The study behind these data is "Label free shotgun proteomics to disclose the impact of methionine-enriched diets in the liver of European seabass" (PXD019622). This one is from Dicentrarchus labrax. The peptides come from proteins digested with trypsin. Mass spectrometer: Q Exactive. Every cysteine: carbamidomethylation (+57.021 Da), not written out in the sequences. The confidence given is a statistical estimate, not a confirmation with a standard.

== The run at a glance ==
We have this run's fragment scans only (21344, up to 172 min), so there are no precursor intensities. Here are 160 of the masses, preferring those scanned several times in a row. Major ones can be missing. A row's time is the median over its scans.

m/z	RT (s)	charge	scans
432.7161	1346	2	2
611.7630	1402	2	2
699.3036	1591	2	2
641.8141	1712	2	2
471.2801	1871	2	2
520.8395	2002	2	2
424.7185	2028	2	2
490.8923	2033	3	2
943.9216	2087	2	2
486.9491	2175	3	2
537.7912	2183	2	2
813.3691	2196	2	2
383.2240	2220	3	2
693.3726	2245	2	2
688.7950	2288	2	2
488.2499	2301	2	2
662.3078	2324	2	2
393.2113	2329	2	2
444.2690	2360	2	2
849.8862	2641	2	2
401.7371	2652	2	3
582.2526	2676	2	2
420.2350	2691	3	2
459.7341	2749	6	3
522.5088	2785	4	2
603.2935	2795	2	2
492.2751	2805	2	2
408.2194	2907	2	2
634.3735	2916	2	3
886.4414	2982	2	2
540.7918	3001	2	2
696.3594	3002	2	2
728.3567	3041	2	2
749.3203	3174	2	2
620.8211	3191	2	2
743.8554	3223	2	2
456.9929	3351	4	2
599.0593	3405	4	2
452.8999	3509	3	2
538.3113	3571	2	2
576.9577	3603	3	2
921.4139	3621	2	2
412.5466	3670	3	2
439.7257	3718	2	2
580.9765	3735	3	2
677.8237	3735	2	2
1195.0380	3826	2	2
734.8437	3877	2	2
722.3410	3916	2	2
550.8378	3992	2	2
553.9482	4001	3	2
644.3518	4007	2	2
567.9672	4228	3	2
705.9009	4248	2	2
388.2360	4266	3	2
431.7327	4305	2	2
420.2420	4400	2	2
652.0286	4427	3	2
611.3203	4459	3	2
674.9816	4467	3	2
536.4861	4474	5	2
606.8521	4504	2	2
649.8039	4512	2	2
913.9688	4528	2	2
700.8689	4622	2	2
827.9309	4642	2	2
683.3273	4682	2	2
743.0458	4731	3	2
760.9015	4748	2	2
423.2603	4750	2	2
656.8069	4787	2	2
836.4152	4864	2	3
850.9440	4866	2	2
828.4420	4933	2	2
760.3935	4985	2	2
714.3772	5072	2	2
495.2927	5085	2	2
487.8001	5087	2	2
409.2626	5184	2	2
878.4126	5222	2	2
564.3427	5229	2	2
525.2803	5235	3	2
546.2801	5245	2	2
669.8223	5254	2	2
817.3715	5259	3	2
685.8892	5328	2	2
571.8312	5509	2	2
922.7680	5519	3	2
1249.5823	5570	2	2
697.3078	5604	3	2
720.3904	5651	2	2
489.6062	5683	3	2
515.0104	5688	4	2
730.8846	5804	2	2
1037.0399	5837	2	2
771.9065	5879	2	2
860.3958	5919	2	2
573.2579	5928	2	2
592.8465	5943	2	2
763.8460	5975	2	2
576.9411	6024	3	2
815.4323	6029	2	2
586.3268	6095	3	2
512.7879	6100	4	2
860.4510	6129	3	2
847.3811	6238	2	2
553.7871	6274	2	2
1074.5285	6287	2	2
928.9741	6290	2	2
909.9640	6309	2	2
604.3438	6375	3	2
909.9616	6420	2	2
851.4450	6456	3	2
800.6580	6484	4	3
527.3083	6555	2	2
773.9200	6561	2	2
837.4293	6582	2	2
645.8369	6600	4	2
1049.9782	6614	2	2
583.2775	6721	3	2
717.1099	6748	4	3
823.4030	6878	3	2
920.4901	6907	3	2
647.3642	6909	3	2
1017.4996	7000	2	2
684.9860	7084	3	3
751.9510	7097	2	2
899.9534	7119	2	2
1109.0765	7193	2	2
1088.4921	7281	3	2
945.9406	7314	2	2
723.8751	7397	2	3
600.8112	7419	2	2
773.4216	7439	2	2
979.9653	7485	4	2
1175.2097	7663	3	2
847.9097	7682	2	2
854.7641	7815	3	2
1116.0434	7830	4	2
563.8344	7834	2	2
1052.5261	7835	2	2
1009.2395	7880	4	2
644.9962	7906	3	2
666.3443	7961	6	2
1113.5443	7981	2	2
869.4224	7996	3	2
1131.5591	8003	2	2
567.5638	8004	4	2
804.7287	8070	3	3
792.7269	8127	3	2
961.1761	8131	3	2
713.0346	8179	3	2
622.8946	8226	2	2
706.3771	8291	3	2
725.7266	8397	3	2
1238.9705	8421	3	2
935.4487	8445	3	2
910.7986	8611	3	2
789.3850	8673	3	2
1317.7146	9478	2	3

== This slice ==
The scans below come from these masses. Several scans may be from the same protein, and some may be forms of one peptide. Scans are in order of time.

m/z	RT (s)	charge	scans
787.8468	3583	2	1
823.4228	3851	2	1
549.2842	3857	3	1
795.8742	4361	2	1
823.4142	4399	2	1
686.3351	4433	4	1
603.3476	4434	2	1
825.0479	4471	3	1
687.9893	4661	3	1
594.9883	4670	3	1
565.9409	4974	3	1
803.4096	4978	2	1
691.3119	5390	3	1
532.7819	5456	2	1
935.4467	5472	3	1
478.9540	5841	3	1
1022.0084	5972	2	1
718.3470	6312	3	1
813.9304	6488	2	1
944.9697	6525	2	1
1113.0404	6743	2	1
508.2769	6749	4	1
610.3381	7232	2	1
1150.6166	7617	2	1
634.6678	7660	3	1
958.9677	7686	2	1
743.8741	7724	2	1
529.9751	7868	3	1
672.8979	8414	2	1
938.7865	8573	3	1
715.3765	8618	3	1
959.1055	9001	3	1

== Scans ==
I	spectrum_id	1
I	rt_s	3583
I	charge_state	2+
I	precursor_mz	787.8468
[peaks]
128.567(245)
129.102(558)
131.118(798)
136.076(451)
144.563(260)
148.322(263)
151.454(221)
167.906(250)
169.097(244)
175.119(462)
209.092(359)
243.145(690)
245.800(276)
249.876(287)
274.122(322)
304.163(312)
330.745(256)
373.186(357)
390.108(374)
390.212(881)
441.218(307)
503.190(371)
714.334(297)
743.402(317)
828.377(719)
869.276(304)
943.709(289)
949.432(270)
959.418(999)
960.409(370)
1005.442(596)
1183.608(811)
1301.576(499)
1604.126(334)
Match: LCNDLMNCLHER
Reliability: 99%
Source protein: Protein kinase C and casein kinase substrate in neurons 2 (pacsin2, A0A8C4ISG3)
Identified fragments:
175.119	y1
304.163	y2
441.218	y3
714.334	y5
828.377	y6
959.418	y7
1301.576	y10
274.122	b2
503.190	b4
390.108	internal-CND

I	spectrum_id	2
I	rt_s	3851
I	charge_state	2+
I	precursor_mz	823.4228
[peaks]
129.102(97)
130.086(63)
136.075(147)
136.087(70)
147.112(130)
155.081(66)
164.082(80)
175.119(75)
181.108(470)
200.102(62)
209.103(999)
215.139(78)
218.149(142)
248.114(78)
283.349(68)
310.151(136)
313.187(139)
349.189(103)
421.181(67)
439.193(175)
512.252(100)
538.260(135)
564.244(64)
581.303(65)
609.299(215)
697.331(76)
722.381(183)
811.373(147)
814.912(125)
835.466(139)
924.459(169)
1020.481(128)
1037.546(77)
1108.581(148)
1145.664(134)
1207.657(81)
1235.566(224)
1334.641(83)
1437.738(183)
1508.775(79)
Match: HATEVAILNANYMAK
Reliability: 99%
Source protein: Glycine cleavage system P protein (gldc, A0A8C4I757)
Identified fragments:
147.112	y1
218.149	y2
349.189	y3
512.252	y4
697.331	y6
811.373	y7
924.459	y8
1037.546	y9
1108.581	y10
1207.657	y11
1437.738	y13
1508.775	y14
209.103	b2
310.151	b3
439.193	b4
538.260	b5
609.299	b6
722.381	b7
835.466	b8
129.102	y1-H2O
130.086	y1-NH3
421.181	b4-H2O
181.108	a2
581.303	a6
814.912	precursor-NH3++
136.075	immonium Y

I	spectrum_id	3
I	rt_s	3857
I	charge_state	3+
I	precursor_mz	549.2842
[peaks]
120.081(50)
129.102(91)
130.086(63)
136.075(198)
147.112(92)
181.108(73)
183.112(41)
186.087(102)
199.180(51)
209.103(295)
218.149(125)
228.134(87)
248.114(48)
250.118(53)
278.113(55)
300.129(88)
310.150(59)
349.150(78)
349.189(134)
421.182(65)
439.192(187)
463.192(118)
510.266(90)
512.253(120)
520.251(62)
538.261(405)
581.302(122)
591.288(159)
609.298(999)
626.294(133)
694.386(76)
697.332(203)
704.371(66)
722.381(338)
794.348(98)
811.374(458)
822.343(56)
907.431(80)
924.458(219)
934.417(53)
The same neutral mass as scan 2, at another charge and at about the same time. Recurring here: scan 2's b7, y1, y2, y3, y4, y6, y7 and y8.
Match: HATEVAILNANYMAK
Reliability: 99%
Source protein: Glycine cleavage system P protein (gldc, A0A8C4I757)
Identified fragments:
147.112	y1
218.149	y2
349.189	y3
512.253	y4
626.294	y5
697.332	y6
811.374	y7
924.458	y8
209.103	b2
310.150	b3
439.192	b4
538.261	b5
609.298	b6
722.381	b7
129.102	y1-H2O
130.086	y1-NH3
248.114	y4-NH3++
794.348	y7-NH3
907.431	y8-NH3
421.182	b4-H2O
520.251	b5-H2O
591.288	b6-H2O
704.371	b7-H2O
181.108	a2
510.266	a5
581.302	a6
694.386	a7
186.087	internal-NA
228.134	internal-LN
250.118	internal-NY-CO
278.113	internal-NY
300.129	internal-NAN
349.150	internal-ANY
463.192	internal-NANY
136.075	immonium Y

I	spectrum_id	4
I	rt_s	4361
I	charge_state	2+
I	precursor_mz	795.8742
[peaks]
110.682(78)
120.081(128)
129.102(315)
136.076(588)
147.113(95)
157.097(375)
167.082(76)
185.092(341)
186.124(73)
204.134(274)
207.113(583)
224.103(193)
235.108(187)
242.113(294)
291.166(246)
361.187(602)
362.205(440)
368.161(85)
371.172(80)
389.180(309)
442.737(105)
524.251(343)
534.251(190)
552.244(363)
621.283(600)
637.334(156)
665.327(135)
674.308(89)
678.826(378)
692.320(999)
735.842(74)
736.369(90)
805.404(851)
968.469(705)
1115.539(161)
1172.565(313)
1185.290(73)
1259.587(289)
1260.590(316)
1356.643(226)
Match: YAPSGFYIASGDASGK
Reliability: 99%
Source protein: WD repeat-containing protein 1 (WDR1, E6ZG03)
Identified fragments:
147.113	y1
204.134	y2
291.166	y3
362.205	y4
534.251	y6
621.283	y7
692.320	y8
805.404	y9
968.469	y10
1115.539	y11
1172.565	y12
1259.587	y13
1356.643	y14
678.826	y14++
235.108	b2
129.102	y1-H2O
186.124	y2-H2O
674.308	y8-H2O
207.113	a2
157.097	internal-PS-CO
167.082	internal-PS-H2O
185.092	internal-PS
224.103	internal-PSG-H2O
242.113	internal-PSG
368.161	internal-GFY
389.180	internal-PSGF
552.244	internal-PSGFY
665.327	internal-PSGFYI
120.081	immonium F
136.076	immonium Y
1260.590	y13 M+1

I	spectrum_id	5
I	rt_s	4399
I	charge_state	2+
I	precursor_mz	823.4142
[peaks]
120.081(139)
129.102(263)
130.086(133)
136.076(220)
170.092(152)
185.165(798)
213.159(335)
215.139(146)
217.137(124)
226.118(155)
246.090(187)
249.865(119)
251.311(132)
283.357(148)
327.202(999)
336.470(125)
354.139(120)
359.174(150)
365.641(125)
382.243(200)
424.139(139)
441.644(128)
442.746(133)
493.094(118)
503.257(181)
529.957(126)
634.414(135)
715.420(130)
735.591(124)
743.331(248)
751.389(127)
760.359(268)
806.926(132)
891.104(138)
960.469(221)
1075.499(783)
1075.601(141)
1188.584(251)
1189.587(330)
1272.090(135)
Match: LVNMLDTVQENQNK
Reliability: 99%
Source protein: Caveolae associated protein 2b (A0A8C4HHH7)
Identified fragments:
503.257	y4
760.359	y6
960.469	y8
1075.499	y9
1188.584	y10
213.159	b2
327.202	b3
129.102	y1-H2O
130.086	y1-NH3
743.331	y6-NH3
185.165	a2
246.090	internal-NM
359.174	internal-NML
1189.587	y10 M+1

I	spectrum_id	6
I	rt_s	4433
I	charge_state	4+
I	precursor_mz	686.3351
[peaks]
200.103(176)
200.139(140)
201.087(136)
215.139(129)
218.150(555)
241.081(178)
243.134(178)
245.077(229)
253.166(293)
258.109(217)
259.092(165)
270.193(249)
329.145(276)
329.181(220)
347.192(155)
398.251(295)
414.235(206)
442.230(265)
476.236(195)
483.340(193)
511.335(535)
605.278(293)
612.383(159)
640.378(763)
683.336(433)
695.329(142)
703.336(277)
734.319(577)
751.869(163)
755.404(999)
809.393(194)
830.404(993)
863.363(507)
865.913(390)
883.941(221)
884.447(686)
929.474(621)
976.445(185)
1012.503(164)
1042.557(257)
Match: LRQLEDEQNNLREQLEEEEEAK
Reliability: 99%
Source protein: Myosin-9 (LOC127357124, A0A8C4IEF8)
Identified fragments:
218.150	y2
347.192	y3
476.236	y4
605.278	y5
734.319	y6
863.363	y7
976.445	y8
695.329	y11++
751.869	y12++
865.913	y14++
270.193	b2
398.251	b3
511.335	b4
640.378	b5
755.404	b6
884.447	b7
1012.503	b8
883.941	b14++
200.139	y2-H2O
329.181	y3-H2O
253.166	b2-NH3
483.340	a4
612.383	a5
201.087	internal-EA
215.139	internal-LE-CO
241.081	internal-EE-H2O
243.134	internal-LE
245.077	internal-ED
258.109	internal-EQ
259.092	internal-EE

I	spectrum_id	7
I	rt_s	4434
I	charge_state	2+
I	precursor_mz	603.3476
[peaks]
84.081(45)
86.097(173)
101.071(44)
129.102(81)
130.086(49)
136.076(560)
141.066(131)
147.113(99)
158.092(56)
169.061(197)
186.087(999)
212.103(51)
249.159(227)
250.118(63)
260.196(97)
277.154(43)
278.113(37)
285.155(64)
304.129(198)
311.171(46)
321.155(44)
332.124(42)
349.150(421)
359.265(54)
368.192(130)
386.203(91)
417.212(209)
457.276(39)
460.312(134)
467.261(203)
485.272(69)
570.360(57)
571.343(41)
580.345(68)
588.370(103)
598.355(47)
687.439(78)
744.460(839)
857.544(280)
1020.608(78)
Match: ANYIGVQTVLK
Reliability: 99%
Source protein: Glycine cleavage system P protein (gldc, A0A8C4I757)
Identified fragments:
147.113	y1
260.196	y2
359.265	y3
460.312	y4
588.370	y5
687.439	y6
744.460	y7
857.544	y8
1020.608	y9
186.087	b2
349.150	b3
129.102	y1-H2O
130.086	y1-NH3
570.360	y5-H2O
571.343	y5-NH3
169.061	b2-NH3
332.124	b3-NH3
158.092	a2
321.155	a3
249.159	internal-YI-CO
250.118	internal-NY-CO
277.154	internal-YI
278.113	internal-NY
285.155	internal-GVQ
386.203	internal-GVQT
84.081	immonium K-NH3
86.097	immonium L/I
101.071	immonium Q
136.076	immonium Y

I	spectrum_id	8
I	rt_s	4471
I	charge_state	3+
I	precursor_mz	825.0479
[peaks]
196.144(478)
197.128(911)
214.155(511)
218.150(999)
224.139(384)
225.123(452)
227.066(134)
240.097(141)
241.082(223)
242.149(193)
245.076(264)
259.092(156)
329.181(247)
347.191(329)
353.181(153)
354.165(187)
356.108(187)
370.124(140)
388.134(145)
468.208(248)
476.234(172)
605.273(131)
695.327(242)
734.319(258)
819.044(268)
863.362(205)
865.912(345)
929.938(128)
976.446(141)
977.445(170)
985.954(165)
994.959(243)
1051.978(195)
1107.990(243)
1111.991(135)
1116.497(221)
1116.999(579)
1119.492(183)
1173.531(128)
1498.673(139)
Against scan 6, the neutral mass is about 269.19 Da lighter. Shared peaks include that scan's y3, y4, y5, y6, y7, y8, y11++ and y14++. Shifted by that mass: scan 6's b4 to 242.149 (b2 here).
Match: QLEDEQNNLREQLEEEEEAK
Reliability: 99%
Source protein: Myosin-9 (LOC127357124, A0A8C4IEF8)
Identified fragments:
218.150	y2
347.191	y3
476.234	y4
605.273	y5
734.319	y6
863.362	y7
976.446	y8
695.327	y11++
865.912	y14++
929.938	y15++
1051.978	y17++
1116.497	y18++
242.149	b2
329.181	y3-H2O
985.954	y16-NH3++
1107.990	y18-NH3++
224.139	b2-H2O
225.123	b2-NH3
353.181	b3-H2O
354.165	b3-NH3
468.208	b4-H2O
1119.492	b18-H2O++
214.155	a2
819.044	precursor-H2O+++
227.066	internal-ED-H2O
241.082	internal-EE-H2O
245.076	internal-ED
259.092	internal-EE
370.124	internal-EEE-H2O
388.134	internal-EEE
977.445	y8 M+1
1116.999	y18++ M+1

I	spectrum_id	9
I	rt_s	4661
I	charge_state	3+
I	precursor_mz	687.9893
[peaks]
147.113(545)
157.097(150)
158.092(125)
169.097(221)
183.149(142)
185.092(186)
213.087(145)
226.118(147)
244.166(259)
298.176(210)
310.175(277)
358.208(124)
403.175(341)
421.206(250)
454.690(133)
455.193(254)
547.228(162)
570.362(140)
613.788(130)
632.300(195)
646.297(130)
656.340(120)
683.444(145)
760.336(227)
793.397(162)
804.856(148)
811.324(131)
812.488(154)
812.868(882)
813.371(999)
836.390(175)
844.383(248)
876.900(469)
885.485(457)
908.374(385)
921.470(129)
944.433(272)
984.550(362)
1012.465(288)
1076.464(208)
Match: RMDGSVNFYRPWDQYK
Reliability: 99%
Source protein: Fibrinogen C-terminal domain-containing protein (LOC127374614, A0A8C4DSV2)
Identified fragments:
147.113	y1
310.175	y2
836.390	y6
403.175	b3
547.228	b5
646.297	b6
760.336	b7
613.788	b10++
812.868	b13++
876.900	b14++
421.206	y3-NH3
944.433	y15-H2O++
813.371	b13++ M+1
Further peaks fit a co-eluting peptide: NAM(ox)DLEIIVNPK, charge 2, m/z 686.86; its peaks: y2 244.166, y3 358.208, y5 570.362, y6 683.444, y7 812.488

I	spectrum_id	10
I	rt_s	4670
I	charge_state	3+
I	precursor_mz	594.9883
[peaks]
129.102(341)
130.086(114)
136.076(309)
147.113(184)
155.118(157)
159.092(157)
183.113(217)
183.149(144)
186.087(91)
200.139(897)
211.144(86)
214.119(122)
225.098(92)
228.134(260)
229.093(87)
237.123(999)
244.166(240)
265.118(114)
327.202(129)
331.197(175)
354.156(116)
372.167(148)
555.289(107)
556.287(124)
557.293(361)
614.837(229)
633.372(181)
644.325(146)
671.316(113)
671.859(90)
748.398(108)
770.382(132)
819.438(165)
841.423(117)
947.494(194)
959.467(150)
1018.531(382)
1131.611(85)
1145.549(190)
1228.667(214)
Match: NLVNNPLAQADWATKK
Reliability: 99%
Source protein: Myosin-9 (LOC127357124, A0A8C4IEF8)
Identified fragments:
147.113	y1
633.372	y5
748.398	y6
819.438	y7
947.494	y8
1018.531	y9
1131.611	y10
1228.667	y11
614.837	y11++
671.859	y12++
228.134	b2
327.202	b3
555.289	b5
129.102	y1-H2O
130.086	y1-NH3
200.139	a2
183.149	internal-PL-CO
211.144	internal-PL
214.119	internal-VN
229.093	internal-NN
159.092	immonium W

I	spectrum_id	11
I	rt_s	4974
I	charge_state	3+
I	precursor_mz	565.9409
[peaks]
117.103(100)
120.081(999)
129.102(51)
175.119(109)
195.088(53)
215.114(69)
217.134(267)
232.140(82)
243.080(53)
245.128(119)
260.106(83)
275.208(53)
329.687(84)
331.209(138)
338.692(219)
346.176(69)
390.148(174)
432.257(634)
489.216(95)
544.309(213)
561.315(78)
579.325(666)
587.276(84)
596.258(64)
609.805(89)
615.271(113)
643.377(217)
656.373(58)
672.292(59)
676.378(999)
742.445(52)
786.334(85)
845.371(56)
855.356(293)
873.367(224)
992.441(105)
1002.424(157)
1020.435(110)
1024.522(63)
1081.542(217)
Match: VCFAHGGGSFPFTVGR
Reliability: 99%
Source protein: 2-amino-3-carboxymuconate-6-semialdehyde decarboxylase (acmsd, A0A8C4F9M6)
Identified fragments:
175.119	y1
232.140	y2
331.209	y3
432.257	y4
579.325	y5
676.378	y6
338.692	y6++
1024.522	y10
1081.542	y11
609.805	y12++
260.106	b2
615.271	b5
672.292	b6
786.334	b8
873.367	b9
1020.435	b10
215.114	y2-NH3
561.315	y5-H2O
329.687	y6-H2O++
855.356	b9-H2O
1002.424	b10-H2O
587.276	a5
845.371	a9
992.441	a10
195.088	internal-HG
217.134	internal-FP-CO
245.128	internal-FP
346.176	internal-PFT
120.081	immonium F

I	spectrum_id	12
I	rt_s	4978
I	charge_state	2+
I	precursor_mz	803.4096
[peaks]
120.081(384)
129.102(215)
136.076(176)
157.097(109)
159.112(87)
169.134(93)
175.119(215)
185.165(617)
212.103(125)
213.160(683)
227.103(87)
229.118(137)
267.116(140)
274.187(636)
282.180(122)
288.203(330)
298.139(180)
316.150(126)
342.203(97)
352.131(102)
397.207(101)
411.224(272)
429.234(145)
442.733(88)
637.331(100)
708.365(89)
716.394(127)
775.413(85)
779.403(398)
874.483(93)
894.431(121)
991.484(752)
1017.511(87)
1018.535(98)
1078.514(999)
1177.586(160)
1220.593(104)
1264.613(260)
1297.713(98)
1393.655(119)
Match: IVESVSPDAAFTDVR
Reliability: 99%
Source protein: Uncharacterized protein (A0A8P4GRV6)
Identified fragments:
175.119	y1
274.187	y2
637.331	y5
708.365	y6
779.403	y7
894.431	y8
991.484	y9
1078.514	y10
1177.586	y11
1264.613	y12
1393.655	y13
213.160	b2
342.203	b3
429.234	b4
411.224	b4-H2O
185.165	a2
229.118	internal-VE
298.139	internal-VES-H2O
316.150	internal-VES
120.081	immonium F

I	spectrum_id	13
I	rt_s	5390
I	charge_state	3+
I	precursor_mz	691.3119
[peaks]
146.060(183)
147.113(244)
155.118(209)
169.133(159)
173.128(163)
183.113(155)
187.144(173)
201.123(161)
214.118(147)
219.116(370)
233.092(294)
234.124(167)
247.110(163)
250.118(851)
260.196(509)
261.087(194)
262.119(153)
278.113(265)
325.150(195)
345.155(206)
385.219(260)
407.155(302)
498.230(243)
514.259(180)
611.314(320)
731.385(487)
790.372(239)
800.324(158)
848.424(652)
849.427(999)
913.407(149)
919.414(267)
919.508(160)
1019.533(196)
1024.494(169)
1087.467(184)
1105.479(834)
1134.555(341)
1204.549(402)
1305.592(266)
Match: NYEVNFTVGEEFEEHTK
Reliability: 99%
Source protein: Cellular retinoic acid-binding protein 1 (RBP2, A0A8P4K162)
Identified fragments:
147.113	y1
385.219	y3
514.259	y4
790.372	y6
919.414	y7
1105.479	y9
1204.549	y10
1305.592	y11
278.113	b2
407.155	b3
1087.467	y9-H2O
261.087	b2-NH3
250.118	a2

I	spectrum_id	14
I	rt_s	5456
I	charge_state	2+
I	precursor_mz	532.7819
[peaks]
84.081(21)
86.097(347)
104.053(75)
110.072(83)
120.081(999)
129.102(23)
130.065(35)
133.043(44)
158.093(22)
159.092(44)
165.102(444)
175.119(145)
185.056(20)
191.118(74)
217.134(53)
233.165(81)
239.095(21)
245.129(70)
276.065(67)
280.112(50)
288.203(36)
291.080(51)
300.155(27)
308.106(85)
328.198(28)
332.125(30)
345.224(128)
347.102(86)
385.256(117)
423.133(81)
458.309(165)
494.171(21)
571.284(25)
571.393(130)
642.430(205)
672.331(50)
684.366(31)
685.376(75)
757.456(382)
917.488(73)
Match: FCDALLGIR
Reliability: 99%
Source protein: Glycine cleavage system P protein (gldc, A0A8C4I757)
Identified fragments:
175.119	y1
288.203	y2
345.224	y3
458.309	y4
571.393	y5
642.430	y6
757.456	y7
917.488	y8
308.106	b2
423.133	b3
494.171	b4
158.093	y1-NH3
328.198	y3-NH3
280.112	a2
276.065	internal-CD
300.155	internal-DAL
347.102	internal-CDA
86.097	immonium L/I
120.081	immonium F
133.043	immonium C(cam)

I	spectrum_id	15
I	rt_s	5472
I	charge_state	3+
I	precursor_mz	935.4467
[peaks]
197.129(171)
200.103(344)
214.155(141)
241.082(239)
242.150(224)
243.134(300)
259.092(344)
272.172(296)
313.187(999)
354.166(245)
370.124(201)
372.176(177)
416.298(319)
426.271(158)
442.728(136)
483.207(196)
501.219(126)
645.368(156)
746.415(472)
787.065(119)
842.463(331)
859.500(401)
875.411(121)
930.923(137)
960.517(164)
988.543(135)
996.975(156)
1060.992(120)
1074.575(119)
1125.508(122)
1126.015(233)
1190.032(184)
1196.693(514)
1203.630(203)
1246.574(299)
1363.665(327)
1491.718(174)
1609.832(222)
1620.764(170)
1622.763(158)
Match: IAQLEEELEEEQCNTELTNDRLK
Reliability: 99%
Source protein: Myosin-9 (LOC127357124, A0A8C4IEF8)
Identified fragments:
416.298	y3
645.368	y5
746.415	y6
859.500	y7
988.543	y8
1203.630	y10
1363.665	y11
1491.718	y12
1620.764	y13
875.411	y14++
1060.992	y17++
1125.508	y18++
1190.032	y19++
1246.574	y20++
313.187	b3
426.271	b4
930.923	y15-H2O++
200.103	internal-AQ
214.155	internal-QL-CO
241.082	internal-EE-H2O
242.150	internal-QL
243.134	internal-LE
259.092	internal-EE
354.166	internal-LEE-H2O
372.176	internal-LEE
501.219	internal-LEEE
1126.015	y18++ M+1

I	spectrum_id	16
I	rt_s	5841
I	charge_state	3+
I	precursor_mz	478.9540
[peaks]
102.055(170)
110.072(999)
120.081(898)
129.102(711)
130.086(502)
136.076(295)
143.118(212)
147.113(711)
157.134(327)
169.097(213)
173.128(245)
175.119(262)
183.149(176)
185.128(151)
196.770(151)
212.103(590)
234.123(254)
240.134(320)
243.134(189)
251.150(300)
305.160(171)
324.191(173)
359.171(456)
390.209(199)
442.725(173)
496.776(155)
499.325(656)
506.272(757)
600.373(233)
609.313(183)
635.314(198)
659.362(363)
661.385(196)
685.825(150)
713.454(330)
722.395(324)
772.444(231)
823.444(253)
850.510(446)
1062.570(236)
Match: IPNFLHLTPAAIK
Reliability: 99%
Source protein: Small ribosomal subunit protein mS35 mitochondrial conserved domain-containing protein (A0A8C4I223)
Identified fragments:
147.113	y1
499.325	y5
600.373	y6
713.454	y7
850.510	y8
661.385	y12++
722.395	b6
129.102	y1-H2O
130.086	y1-NH3
183.149	a2
157.134	internal-AI-CO
169.097	internal-PA
185.128	internal-AI
212.103	internal-PN
240.134	internal-PAA
251.150	internal-LH
359.171	internal-PNF
609.313	internal-PNFLH
110.072	immonium H
120.081	immonium F

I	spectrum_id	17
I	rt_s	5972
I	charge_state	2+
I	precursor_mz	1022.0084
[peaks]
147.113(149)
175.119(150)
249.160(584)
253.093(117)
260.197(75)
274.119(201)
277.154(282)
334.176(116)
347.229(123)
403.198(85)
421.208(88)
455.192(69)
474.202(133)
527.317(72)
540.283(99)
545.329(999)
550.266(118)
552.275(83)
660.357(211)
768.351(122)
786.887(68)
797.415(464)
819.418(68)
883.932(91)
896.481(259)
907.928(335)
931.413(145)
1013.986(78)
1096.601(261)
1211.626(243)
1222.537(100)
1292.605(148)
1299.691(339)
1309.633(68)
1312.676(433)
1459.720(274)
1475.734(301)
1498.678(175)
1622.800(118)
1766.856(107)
Match: YLGSFYTDSLVHDPTSLK
Reliability: 99%
Source protein: 2-amino-3-carboxymuconate-6-semialdehyde decarboxylase (acmsd, A0A8C4F9M6)
Identified fragments:
147.113	y1
260.197	y2
347.229	y3
545.329	y5
660.357	y6
797.415	y7
896.481	y8
1096.601	y10
1211.626	y11
1312.676	y12
1475.734	y13
1622.800	y14
1766.856	y16
883.932	y16++
277.154	b2
334.176	b3
421.208	b4
1498.678	b13
527.317	y5-H2O
403.198	b4-H2O
550.266	b5-H2O
249.160	a2
253.093	internal-HD
455.192	internal-GSFY

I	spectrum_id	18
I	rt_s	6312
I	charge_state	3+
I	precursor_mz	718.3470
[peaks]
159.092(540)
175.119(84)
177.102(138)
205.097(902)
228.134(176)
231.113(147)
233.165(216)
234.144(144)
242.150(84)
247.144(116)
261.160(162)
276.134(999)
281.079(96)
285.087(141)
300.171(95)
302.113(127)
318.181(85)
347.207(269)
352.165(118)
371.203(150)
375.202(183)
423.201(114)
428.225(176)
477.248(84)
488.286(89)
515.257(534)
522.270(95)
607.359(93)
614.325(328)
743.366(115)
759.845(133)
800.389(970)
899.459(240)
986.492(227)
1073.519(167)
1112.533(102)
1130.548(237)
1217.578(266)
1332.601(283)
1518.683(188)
Match: FGAVFLWDSGSSVGEVSGHSK
Reliability: 99%
Source protein: WD repeat-containing protein 1 (WDR1, E6ZG03)
Identified fragments:
234.144	y2
371.203	y3
428.225	y4
515.257	y5
614.325	y6
743.366	y7
800.389	y8
899.459	y9
986.492	y10
1073.519	y11
1130.548	y12
1217.578	y13
1332.601	y14
1518.683	y15
759.845	y15++
205.097	b2
276.134	b3
375.202	b4
522.270	b5
1112.533	y12-H2O
177.102	a2
347.207	a4
228.134	internal-GAV
233.165	internal-FL-CO
247.144	internal-VF
261.160	internal-FL
300.171	internal-LW
302.113	internal-WD
318.181	internal-AVF
159.092	immonium W

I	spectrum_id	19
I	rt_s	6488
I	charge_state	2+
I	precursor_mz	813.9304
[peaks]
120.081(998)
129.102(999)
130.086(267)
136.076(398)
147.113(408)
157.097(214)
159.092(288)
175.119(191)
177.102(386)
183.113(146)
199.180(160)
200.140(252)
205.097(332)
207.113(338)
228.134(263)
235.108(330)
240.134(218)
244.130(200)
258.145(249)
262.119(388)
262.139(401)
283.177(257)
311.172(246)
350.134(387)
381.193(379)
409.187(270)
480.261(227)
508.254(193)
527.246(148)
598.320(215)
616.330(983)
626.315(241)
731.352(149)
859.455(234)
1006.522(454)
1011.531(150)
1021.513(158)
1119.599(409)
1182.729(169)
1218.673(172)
Match: GFGFVLFKDPASVDK
Reliability: 99%
Source protein: RRM domain-containing protein (LOC127364288, A0A8C4H6K0)
Identified fragments:
147.113	y1
262.139	y2
616.330	y6
731.352	y7
859.455	y8
1006.522	y9
1119.599	y10
1218.673	y11
205.097	b2
262.119	b3
409.187	b4
508.254	b5
1011.531	b9
129.102	y1-H2O
130.086	y1-NH3
244.130	y2-H2O
598.320	y6-H2O
177.102	a2
381.193	a4
480.261	a5
240.134	internal-ASV-H2O
258.145	internal-ASV
120.081	immonium F

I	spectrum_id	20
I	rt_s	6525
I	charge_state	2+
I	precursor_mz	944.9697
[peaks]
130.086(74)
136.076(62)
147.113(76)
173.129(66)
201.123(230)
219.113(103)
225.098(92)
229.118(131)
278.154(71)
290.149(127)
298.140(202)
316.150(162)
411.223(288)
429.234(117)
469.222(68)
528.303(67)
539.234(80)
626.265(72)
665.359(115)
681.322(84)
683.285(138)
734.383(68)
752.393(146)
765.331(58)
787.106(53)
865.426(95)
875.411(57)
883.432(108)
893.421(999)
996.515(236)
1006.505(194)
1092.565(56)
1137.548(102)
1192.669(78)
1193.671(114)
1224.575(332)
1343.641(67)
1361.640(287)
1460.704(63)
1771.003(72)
Match: DISLVHSMIPLGSCTMK
Reliability: 99%
Source protein: Glycine cleavage system P protein (gldc, A0A8C4I757)
Identified fragments:
147.113	y1
278.154	y2
539.234	y4
626.265	y5
683.285	y6
893.421	y8
1006.505	y9
1137.548	y10
1224.575	y11
1361.640	y12
681.322	y12++
1460.704	y13
229.118	b2
316.150	b3
429.234	b4
528.303	b5
665.359	b6
752.393	b7
883.432	b8
996.515	b9
130.086	y1-NH3
875.411	y8-H2O
1343.641	y12-H2O
298.140	b3-H2O
411.223	b4-H2O
734.383	b7-H2O
865.426	b8-H2O
201.123	a2
225.098	internal-HS
469.222	internal-HSMI

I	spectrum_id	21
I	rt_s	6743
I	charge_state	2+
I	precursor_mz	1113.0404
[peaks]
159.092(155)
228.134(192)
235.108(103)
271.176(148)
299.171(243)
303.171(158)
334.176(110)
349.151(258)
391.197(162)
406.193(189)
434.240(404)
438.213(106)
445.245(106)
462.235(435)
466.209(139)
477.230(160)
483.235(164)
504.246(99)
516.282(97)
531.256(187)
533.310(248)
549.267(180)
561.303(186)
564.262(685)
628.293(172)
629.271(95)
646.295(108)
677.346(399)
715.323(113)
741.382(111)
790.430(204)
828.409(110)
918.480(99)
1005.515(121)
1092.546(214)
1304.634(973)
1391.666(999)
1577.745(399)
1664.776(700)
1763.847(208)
Match: GGIYAVSWSPDSSQLISASGDK
Reliability: 99%
Source protein: WD repeat-containing protein 1 (WDR1, E6ZG03)
Identified fragments:
406.193	y4
477.230	y5
564.262	y6
677.346	y7
790.430	y8
1005.515	y10
1092.546	y11
1304.634	y13
1391.666	y14
1577.745	y15
1664.776	y16
1763.847	y17
228.134	b3
391.197	b4
462.235	b5
561.303	b6
434.240	a5
533.310	a6
235.108	internal-YA
334.176	internal-GIY
628.293	internal-PDSSQL
159.092	immonium W

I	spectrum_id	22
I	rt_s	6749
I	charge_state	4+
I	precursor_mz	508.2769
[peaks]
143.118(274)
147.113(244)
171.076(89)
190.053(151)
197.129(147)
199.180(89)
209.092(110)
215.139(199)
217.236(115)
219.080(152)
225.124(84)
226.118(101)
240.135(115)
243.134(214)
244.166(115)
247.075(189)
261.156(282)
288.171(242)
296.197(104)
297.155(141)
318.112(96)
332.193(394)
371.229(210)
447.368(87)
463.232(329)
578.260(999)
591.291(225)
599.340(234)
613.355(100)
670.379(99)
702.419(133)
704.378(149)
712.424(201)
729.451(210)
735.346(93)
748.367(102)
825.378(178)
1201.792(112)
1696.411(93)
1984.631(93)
Match: KLELDLKELEAGIDMANK
Reliability: 99%
Source protein: Myosin-9 (LOC127357124, A0A8C4IEF8)
Identified fragments:
147.113	y1
261.156	y2
332.193	y3
463.232	y4
578.260	y5
748.367	y7
371.229	b3
599.340	b5
712.424	b6
670.379	b12++
215.139	internal-LE-CO
219.080	internal-DM-CO
225.124	internal-LE-H2O
243.134	internal-LE
247.075	internal-DM
318.112	internal-DMA

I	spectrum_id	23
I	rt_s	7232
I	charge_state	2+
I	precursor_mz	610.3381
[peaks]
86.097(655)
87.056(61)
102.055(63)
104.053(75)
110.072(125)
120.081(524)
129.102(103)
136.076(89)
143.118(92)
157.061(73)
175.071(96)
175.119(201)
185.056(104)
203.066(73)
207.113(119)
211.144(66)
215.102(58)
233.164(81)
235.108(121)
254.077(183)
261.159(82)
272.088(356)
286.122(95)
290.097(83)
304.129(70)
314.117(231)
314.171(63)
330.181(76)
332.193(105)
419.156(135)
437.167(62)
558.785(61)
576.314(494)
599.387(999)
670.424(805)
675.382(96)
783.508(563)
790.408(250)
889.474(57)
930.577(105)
Match: DSSFLAPILTR
Reliability: 99%
Source protein: Mesoderm specific transcript (mest, A0A8C4I6P3)
Identified fragments:
175.119	y1
599.387	y5
670.424	y6
783.508	y7
930.577	y8
203.066	b2
290.097	b3
437.167	b4
185.056	b2-H2O
272.088	b3-H2O
419.156	b4-H2O
175.071	a2
207.113	internal-SF-CO
211.144	internal-PI
233.164	internal-FL-CO
235.108	internal-SF
261.159	internal-FL
86.097	immonium L/I
120.081	immonium F

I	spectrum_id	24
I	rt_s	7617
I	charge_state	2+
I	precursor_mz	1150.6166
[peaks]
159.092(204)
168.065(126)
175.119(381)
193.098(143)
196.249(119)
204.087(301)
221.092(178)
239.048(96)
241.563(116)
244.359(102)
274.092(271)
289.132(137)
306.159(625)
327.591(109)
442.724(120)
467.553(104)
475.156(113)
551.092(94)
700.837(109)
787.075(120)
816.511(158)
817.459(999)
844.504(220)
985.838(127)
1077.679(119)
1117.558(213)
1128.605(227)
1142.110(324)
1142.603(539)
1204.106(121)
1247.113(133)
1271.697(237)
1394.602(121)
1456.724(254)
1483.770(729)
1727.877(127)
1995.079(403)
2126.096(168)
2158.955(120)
Match: RFVGLGTLPMQAPDLAVVEMR
Reliability: 90%
Source protein: 2-amino-3-carboxymuconate-6-semialdehyde decarboxylase (acmsd, A0A8C4F9M6)
Identified fragments:
175.119	y1
306.159	y2
817.459	y7
1456.724	y13
1727.877	y16
844.504	b8
1271.697	b12
1483.770	b14
1995.079	b19
2126.096	b20
289.132	y2-NH3
816.511	a8
1142.110	precursor-NH3++
1142.603	precursor-NH3++ M+1

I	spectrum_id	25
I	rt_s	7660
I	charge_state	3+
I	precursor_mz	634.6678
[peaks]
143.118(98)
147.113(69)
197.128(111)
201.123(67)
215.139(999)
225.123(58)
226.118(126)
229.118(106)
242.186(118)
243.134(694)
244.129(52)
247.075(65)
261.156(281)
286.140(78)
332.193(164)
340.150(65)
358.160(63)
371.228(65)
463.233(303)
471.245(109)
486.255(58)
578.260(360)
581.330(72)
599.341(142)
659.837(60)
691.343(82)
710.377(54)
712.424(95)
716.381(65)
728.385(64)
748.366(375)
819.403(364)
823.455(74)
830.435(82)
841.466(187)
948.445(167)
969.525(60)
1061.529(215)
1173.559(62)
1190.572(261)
Relative to scan 22, the neutral mass is about 128.10 Da lighter. Recurring here: scan 22's y1, y2, y3, y4, y5 and y7. Moved by the same mass: scan 22's b3 to 243.134 (b2 here), b5 to 471.245 (b4 here).
Match: LELDLKELEAGIDMANK
Reliability: 99%
Source protein: Myosin-9 (LOC127357124, A0A8C4IEF8)
Identified fragments:
147.113	y1
261.156	y2
332.193	y3
463.233	y4
578.260	y5
691.343	y6
748.366	y7
819.403	y8
948.445	y9
1061.529	y10
1190.572	y11
659.837	y12++
716.381	y13++
830.435	y15++
243.134	b2
471.245	b4
712.424	b6
841.466	b7
244.129	y2-NH3
225.123	b2-H2O
823.455	b7-H2O
215.139	a2
201.123	internal-LD-CO
229.118	internal-LD
242.186	internal-LK
247.075	internal-DM
286.140	internal-GID
340.150	internal-ELD-H2O
358.160	internal-ELD
371.228	internal-LKE
486.255	internal-DLKE

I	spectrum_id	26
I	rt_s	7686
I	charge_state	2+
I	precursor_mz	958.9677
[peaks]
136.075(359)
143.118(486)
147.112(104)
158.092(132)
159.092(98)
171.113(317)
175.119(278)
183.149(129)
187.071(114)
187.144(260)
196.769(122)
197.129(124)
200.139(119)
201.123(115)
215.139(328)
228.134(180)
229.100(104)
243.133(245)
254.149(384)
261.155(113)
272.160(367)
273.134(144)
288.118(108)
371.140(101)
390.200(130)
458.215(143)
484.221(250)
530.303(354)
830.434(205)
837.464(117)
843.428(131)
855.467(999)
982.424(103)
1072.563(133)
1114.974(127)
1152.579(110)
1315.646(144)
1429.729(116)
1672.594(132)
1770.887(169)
Match: LEMDLNELEGQIEAANK
Reliability: 90%
Source protein: a variant or close relative of Myosin-9 (LOC127357124, A0A8C4IEF8)
Identified fragments:
147.112	y1
261.155	y2
830.434	y8
1072.563	y10
1315.646	y12
243.133	b2
215.139	a2

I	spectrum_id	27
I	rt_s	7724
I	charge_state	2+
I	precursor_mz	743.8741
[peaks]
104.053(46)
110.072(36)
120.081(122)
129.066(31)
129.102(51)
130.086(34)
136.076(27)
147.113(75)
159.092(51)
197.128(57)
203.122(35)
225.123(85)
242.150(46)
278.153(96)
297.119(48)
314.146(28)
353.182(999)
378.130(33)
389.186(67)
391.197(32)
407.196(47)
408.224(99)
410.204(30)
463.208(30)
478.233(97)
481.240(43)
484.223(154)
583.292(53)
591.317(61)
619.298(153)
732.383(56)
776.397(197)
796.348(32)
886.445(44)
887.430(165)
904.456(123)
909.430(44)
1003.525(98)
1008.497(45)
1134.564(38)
Match: (pyro)-QLQMVQGQLAEMK
Reliability: 99%
Source protein: Myosin-9 (LOC127357124, A0A8C4IEF8)
Identified fragments:
147.113	y1
278.153	y2
407.196	y3
478.233	y4
591.317	y5
776.397	y7
904.456	y8
1003.525	y9
1134.564	y10
225.123	b2
353.182	b3
484.223	b4
583.292	b5
129.102	y1-H2O
130.086	y1-NH3
389.186	y3-H2O
886.445	y8-H2O
887.430	y8-NH3
197.128	a2
242.150	internal-LQ
314.146	internal-QGQ
104.053	immonium M

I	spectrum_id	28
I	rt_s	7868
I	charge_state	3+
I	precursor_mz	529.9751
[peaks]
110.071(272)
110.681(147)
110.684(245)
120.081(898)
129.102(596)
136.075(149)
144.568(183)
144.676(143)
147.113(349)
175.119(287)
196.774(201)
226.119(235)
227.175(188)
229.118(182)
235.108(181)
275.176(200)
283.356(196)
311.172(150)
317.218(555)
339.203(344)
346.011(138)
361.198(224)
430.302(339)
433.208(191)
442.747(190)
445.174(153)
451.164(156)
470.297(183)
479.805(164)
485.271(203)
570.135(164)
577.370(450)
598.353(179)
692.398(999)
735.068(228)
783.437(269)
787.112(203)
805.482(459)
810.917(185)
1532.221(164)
Match: DKLLAGNALDFLGLK
Reliability: 99%
Source protein: 2-amino-3-carboxymuconate-6-semialdehyde decarboxylase (acmsd, A0A8C4F9M6)
Identified fragments:
147.113	y1
317.218	y3
430.302	y4
577.370	y5
692.398	y6
805.482	y7
470.297	b4
598.353	b6
783.437	b8
129.102	y1-H2O
226.119	b2-H2O
339.203	b3-H2O
227.175	internal-LL
229.118	internal-LD
433.208	internal-DFLG
120.081	immonium F

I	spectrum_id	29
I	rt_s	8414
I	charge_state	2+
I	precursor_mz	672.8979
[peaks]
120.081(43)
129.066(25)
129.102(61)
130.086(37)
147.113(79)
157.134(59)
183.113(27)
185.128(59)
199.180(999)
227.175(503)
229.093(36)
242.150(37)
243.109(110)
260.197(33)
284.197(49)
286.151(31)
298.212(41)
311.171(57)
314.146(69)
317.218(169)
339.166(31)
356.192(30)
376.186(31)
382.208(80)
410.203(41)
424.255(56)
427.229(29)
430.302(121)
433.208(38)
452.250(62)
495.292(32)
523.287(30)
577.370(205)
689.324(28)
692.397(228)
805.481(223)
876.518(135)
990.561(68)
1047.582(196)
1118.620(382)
Compared with scan 28, this peptide measures about 243.12 Da lighter. The peaks in common include that scan's y1, y3, y4, y5, y6 and y7. Moved by the same mass: that scan's b4 to 227.175 (b2 here).
Match: LLAGNALDFLGLK
Reliability: 99%
Source protein: 2-amino-3-carboxymuconate-6-semialdehyde decarboxylase (acmsd, A0A8C4F9M6)
Identified fragments:
147.113	y1
260.197	y2
317.218	y3
430.302	y4
577.370	y5
692.397	y6
805.481	y7
876.518	y8
990.561	y9
1047.582	y10
1118.620	y11
227.175	b2
298.212	b3
129.102	y1-H2O
130.086	y1-NH3
452.250	b5-NH3
523.287	b6-NH3
199.180	a2
129.066	internal-AG
157.134	internal-LA-CO
185.128	internal-LA
242.150	internal-LAG
243.109	internal-AGN
284.197	internal-LGL
314.146	internal-AGNA
356.192	internal-LAGN
376.186	internal-LDF
433.208	internal-DFLG
120.081	immonium F

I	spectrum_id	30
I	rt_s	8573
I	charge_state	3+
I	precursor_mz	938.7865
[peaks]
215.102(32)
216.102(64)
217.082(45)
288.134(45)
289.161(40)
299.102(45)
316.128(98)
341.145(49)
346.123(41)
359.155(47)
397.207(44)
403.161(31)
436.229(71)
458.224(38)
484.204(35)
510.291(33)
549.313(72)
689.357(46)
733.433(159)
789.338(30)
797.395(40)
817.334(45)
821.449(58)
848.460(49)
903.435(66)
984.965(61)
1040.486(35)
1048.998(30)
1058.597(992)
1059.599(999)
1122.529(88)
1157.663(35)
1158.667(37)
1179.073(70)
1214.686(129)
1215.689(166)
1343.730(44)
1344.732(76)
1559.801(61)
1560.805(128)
Match: DVSGVLFQYPDTDGRVEDFTALVDR
Reliability: 90%
Source protein: Glycine cleavage system P protein (gldc, A0A8C4I757)
Identified fragments:
821.449	y7
689.357	y12++
797.395	y14++
903.435	y16++
984.965	y17++
1048.998	y18++
1122.529	y19++
1179.073	y20++
215.102	b2
359.155	b4
458.224	b5
1040.486	y18-NH3++
341.145	b4-H2O

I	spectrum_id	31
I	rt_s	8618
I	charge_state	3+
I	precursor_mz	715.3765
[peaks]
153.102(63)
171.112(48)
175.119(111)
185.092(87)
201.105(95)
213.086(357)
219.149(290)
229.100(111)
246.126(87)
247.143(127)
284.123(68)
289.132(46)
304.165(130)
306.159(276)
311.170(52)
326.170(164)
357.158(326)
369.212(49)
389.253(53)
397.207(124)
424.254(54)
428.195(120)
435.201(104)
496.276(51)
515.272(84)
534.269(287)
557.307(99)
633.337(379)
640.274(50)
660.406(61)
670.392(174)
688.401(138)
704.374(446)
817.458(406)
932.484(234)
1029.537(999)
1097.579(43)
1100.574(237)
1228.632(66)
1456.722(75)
Compared with scan 24, this peptide measures about 156.11 Da lighter. Recurring here: scan 24's y1, y2, y7 and y13. Moved by the same mass: that scan's b8 to 688.401 (b7 here).
Match: FVGLGTLPMQAPDLAVVEMR
Reliability: 99%
Source protein: 2-amino-3-carboxymuconate-6-semialdehyde decarboxylase (acmsd, A0A8C4F9M6)
Identified fragments:
175.119	y1
306.159	y2
435.201	y3
534.269	y4
633.337	y5
704.374	y6
817.458	y7
932.484	y8
1029.537	y9
515.272	y9++
1100.574	y10
1228.632	y11
1456.722	y13
247.143	b2
304.165	b3
688.401	b7
289.132	y2-NH3
557.307	b6-H2O
670.392	b7-H2O
1097.579	b11-H2O
219.149	a2
660.406	a7
171.112	internal-GL
185.092	internal-PD-CO
201.105	internal-PM-CO
213.086	internal-PD
229.100	internal-PM
284.123	internal-APD
326.170	internal-PDL
357.158	internal-PMQ
369.212	internal-GTLP
397.207	internal-APDL
428.195	internal-PMQA
496.276	internal-PDLAV
640.274	internal-PMQAPD

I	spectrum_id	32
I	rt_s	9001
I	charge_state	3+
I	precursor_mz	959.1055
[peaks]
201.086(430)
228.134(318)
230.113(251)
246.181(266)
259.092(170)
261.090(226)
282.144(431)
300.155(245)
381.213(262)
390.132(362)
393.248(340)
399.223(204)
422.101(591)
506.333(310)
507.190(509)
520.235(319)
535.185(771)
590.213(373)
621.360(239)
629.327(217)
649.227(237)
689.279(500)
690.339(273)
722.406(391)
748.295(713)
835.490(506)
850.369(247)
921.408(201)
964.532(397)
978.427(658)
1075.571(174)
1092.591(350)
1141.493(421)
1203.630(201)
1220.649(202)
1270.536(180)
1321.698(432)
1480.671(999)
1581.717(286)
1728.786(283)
Match: no peptide assigned

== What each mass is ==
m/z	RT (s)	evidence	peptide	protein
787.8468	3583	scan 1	LCNDLMNCLHER	pacsin2
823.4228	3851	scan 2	HATEVAILNANYMAK	gldc
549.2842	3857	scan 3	HATEVAILNANYMAK	gldc
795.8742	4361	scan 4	YAPSGFYIASGDASGK	WDR1
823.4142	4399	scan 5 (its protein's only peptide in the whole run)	LVNMLDTVQENQNK	Caveolae associated protein 2b (A0A8C4HHH7) (rests on one peptide)
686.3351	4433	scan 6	LRQLEDEQNNLREQLEEEEEAK	Myosin-9 (A0A8C4IEF8)
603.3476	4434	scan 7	ANYIGVQTVLK	gldc
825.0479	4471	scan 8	QLEDEQNNLREQLEEEEEAK	Myosin-9 (A0A8C4IEF8)
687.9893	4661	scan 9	RMDGSVNFYRPWDQYK	Fibrinogen C-terminal domain-containing protein (A0A8C4DSV2)
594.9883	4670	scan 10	NLVNNPLAQADWATKK	Myosin-9 (A0A8C4IEF8)
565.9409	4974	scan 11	VCFAHGGGSFPFTVGR	acmsd
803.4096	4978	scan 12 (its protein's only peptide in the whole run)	IVESVSPDAAFTDVR	Uncharacterized protein (A0A8P4GRV6) (rests on one peptide)
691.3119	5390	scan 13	NYEVNFTVGEEFEEHTK	RBP2
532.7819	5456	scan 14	FCDALLGIR	gldc
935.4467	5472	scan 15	IAQLEEELEEEQCNTELTNDRLK	Myosin-9 (A0A8C4IEF8)
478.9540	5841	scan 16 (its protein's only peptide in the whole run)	IPNFLHLTPAAIK	Small ribosomal subunit protein mS35 mitochondrial conserved domain-containing protein (A0A8C4I223) (rests on one peptide)
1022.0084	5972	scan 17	YLGSFYTDSLVHDPTSLK	acmsd
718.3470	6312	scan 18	FGAVFLWDSGSSVGEVSGHSK	WDR1
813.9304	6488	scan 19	GFGFVLFKDPASVDK	RRM domain-containing protein (A0A8C4H6K0)
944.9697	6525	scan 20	DISLVHSMIPLGSCTMK	gldc
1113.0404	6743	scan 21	GGIYAVSWSPDSSQLISASGDK	WDR1
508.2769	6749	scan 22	KLELDLKELEAGIDMANK	Myosin-9 (A0A8C4IEF8)
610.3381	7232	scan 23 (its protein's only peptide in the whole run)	DSSFLAPILTR	mest (rests on one peptide)
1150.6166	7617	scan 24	RFVGLGTLPMQAPDLAVVEMR	acmsd
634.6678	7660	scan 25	LELDLKELEAGIDMANK	Myosin-9 (A0A8C4IEF8)
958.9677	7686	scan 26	LEMDLNELEGQIEAANK	a variant or close relative of Myosin-9 (A0A8C4IEF8)
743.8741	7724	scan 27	(pyro)-QLQMVQGQLAEMK	Myosin-9 (A0A8C4IEF8)
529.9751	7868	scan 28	DKLLAGNALDFLGLK	acmsd
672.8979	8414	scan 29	LLAGNALDFLGLK	acmsd
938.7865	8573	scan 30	DVSGVLFQYPDTDGRVEDFTALVDR	gldc
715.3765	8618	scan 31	FVGLGTLPMQAPDLAVVEMR	acmsd
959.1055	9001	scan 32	unknown	-

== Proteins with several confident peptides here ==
- Scans 2, 3, 7, 14, 20 and 30: 5 peptides of Glycine cleavage system P protein (gldc, A0A8C4I757). These scans cover residues 248-258, 269-293, 556-572, 839-853 and 930-938 of its 1030 residues.
- Scans 4, 18 and 21: 3 peptides of WD repeat-containing protein 1 (WDR1, E6ZG03). These scans cover residues 66-81, 127-147 and 235-256 of its 612 residues.
- Scans 6, 8, 10, 15, 22, 25, 26 and 27: 8 peptides of Myosin-9 (LOC127357124, A0A8C4IEF8) or of its close relatives.
- Scans 11, 17, 24, 28, 29 and 31: 6 peptides of 2-amino-3-carboxymuconate-6-semialdehyde decarboxylase (acmsd, A0A8C4F9M6). These scans cover residues 110-130, 220-235, 258-275 and 317-331 of its 336 residues.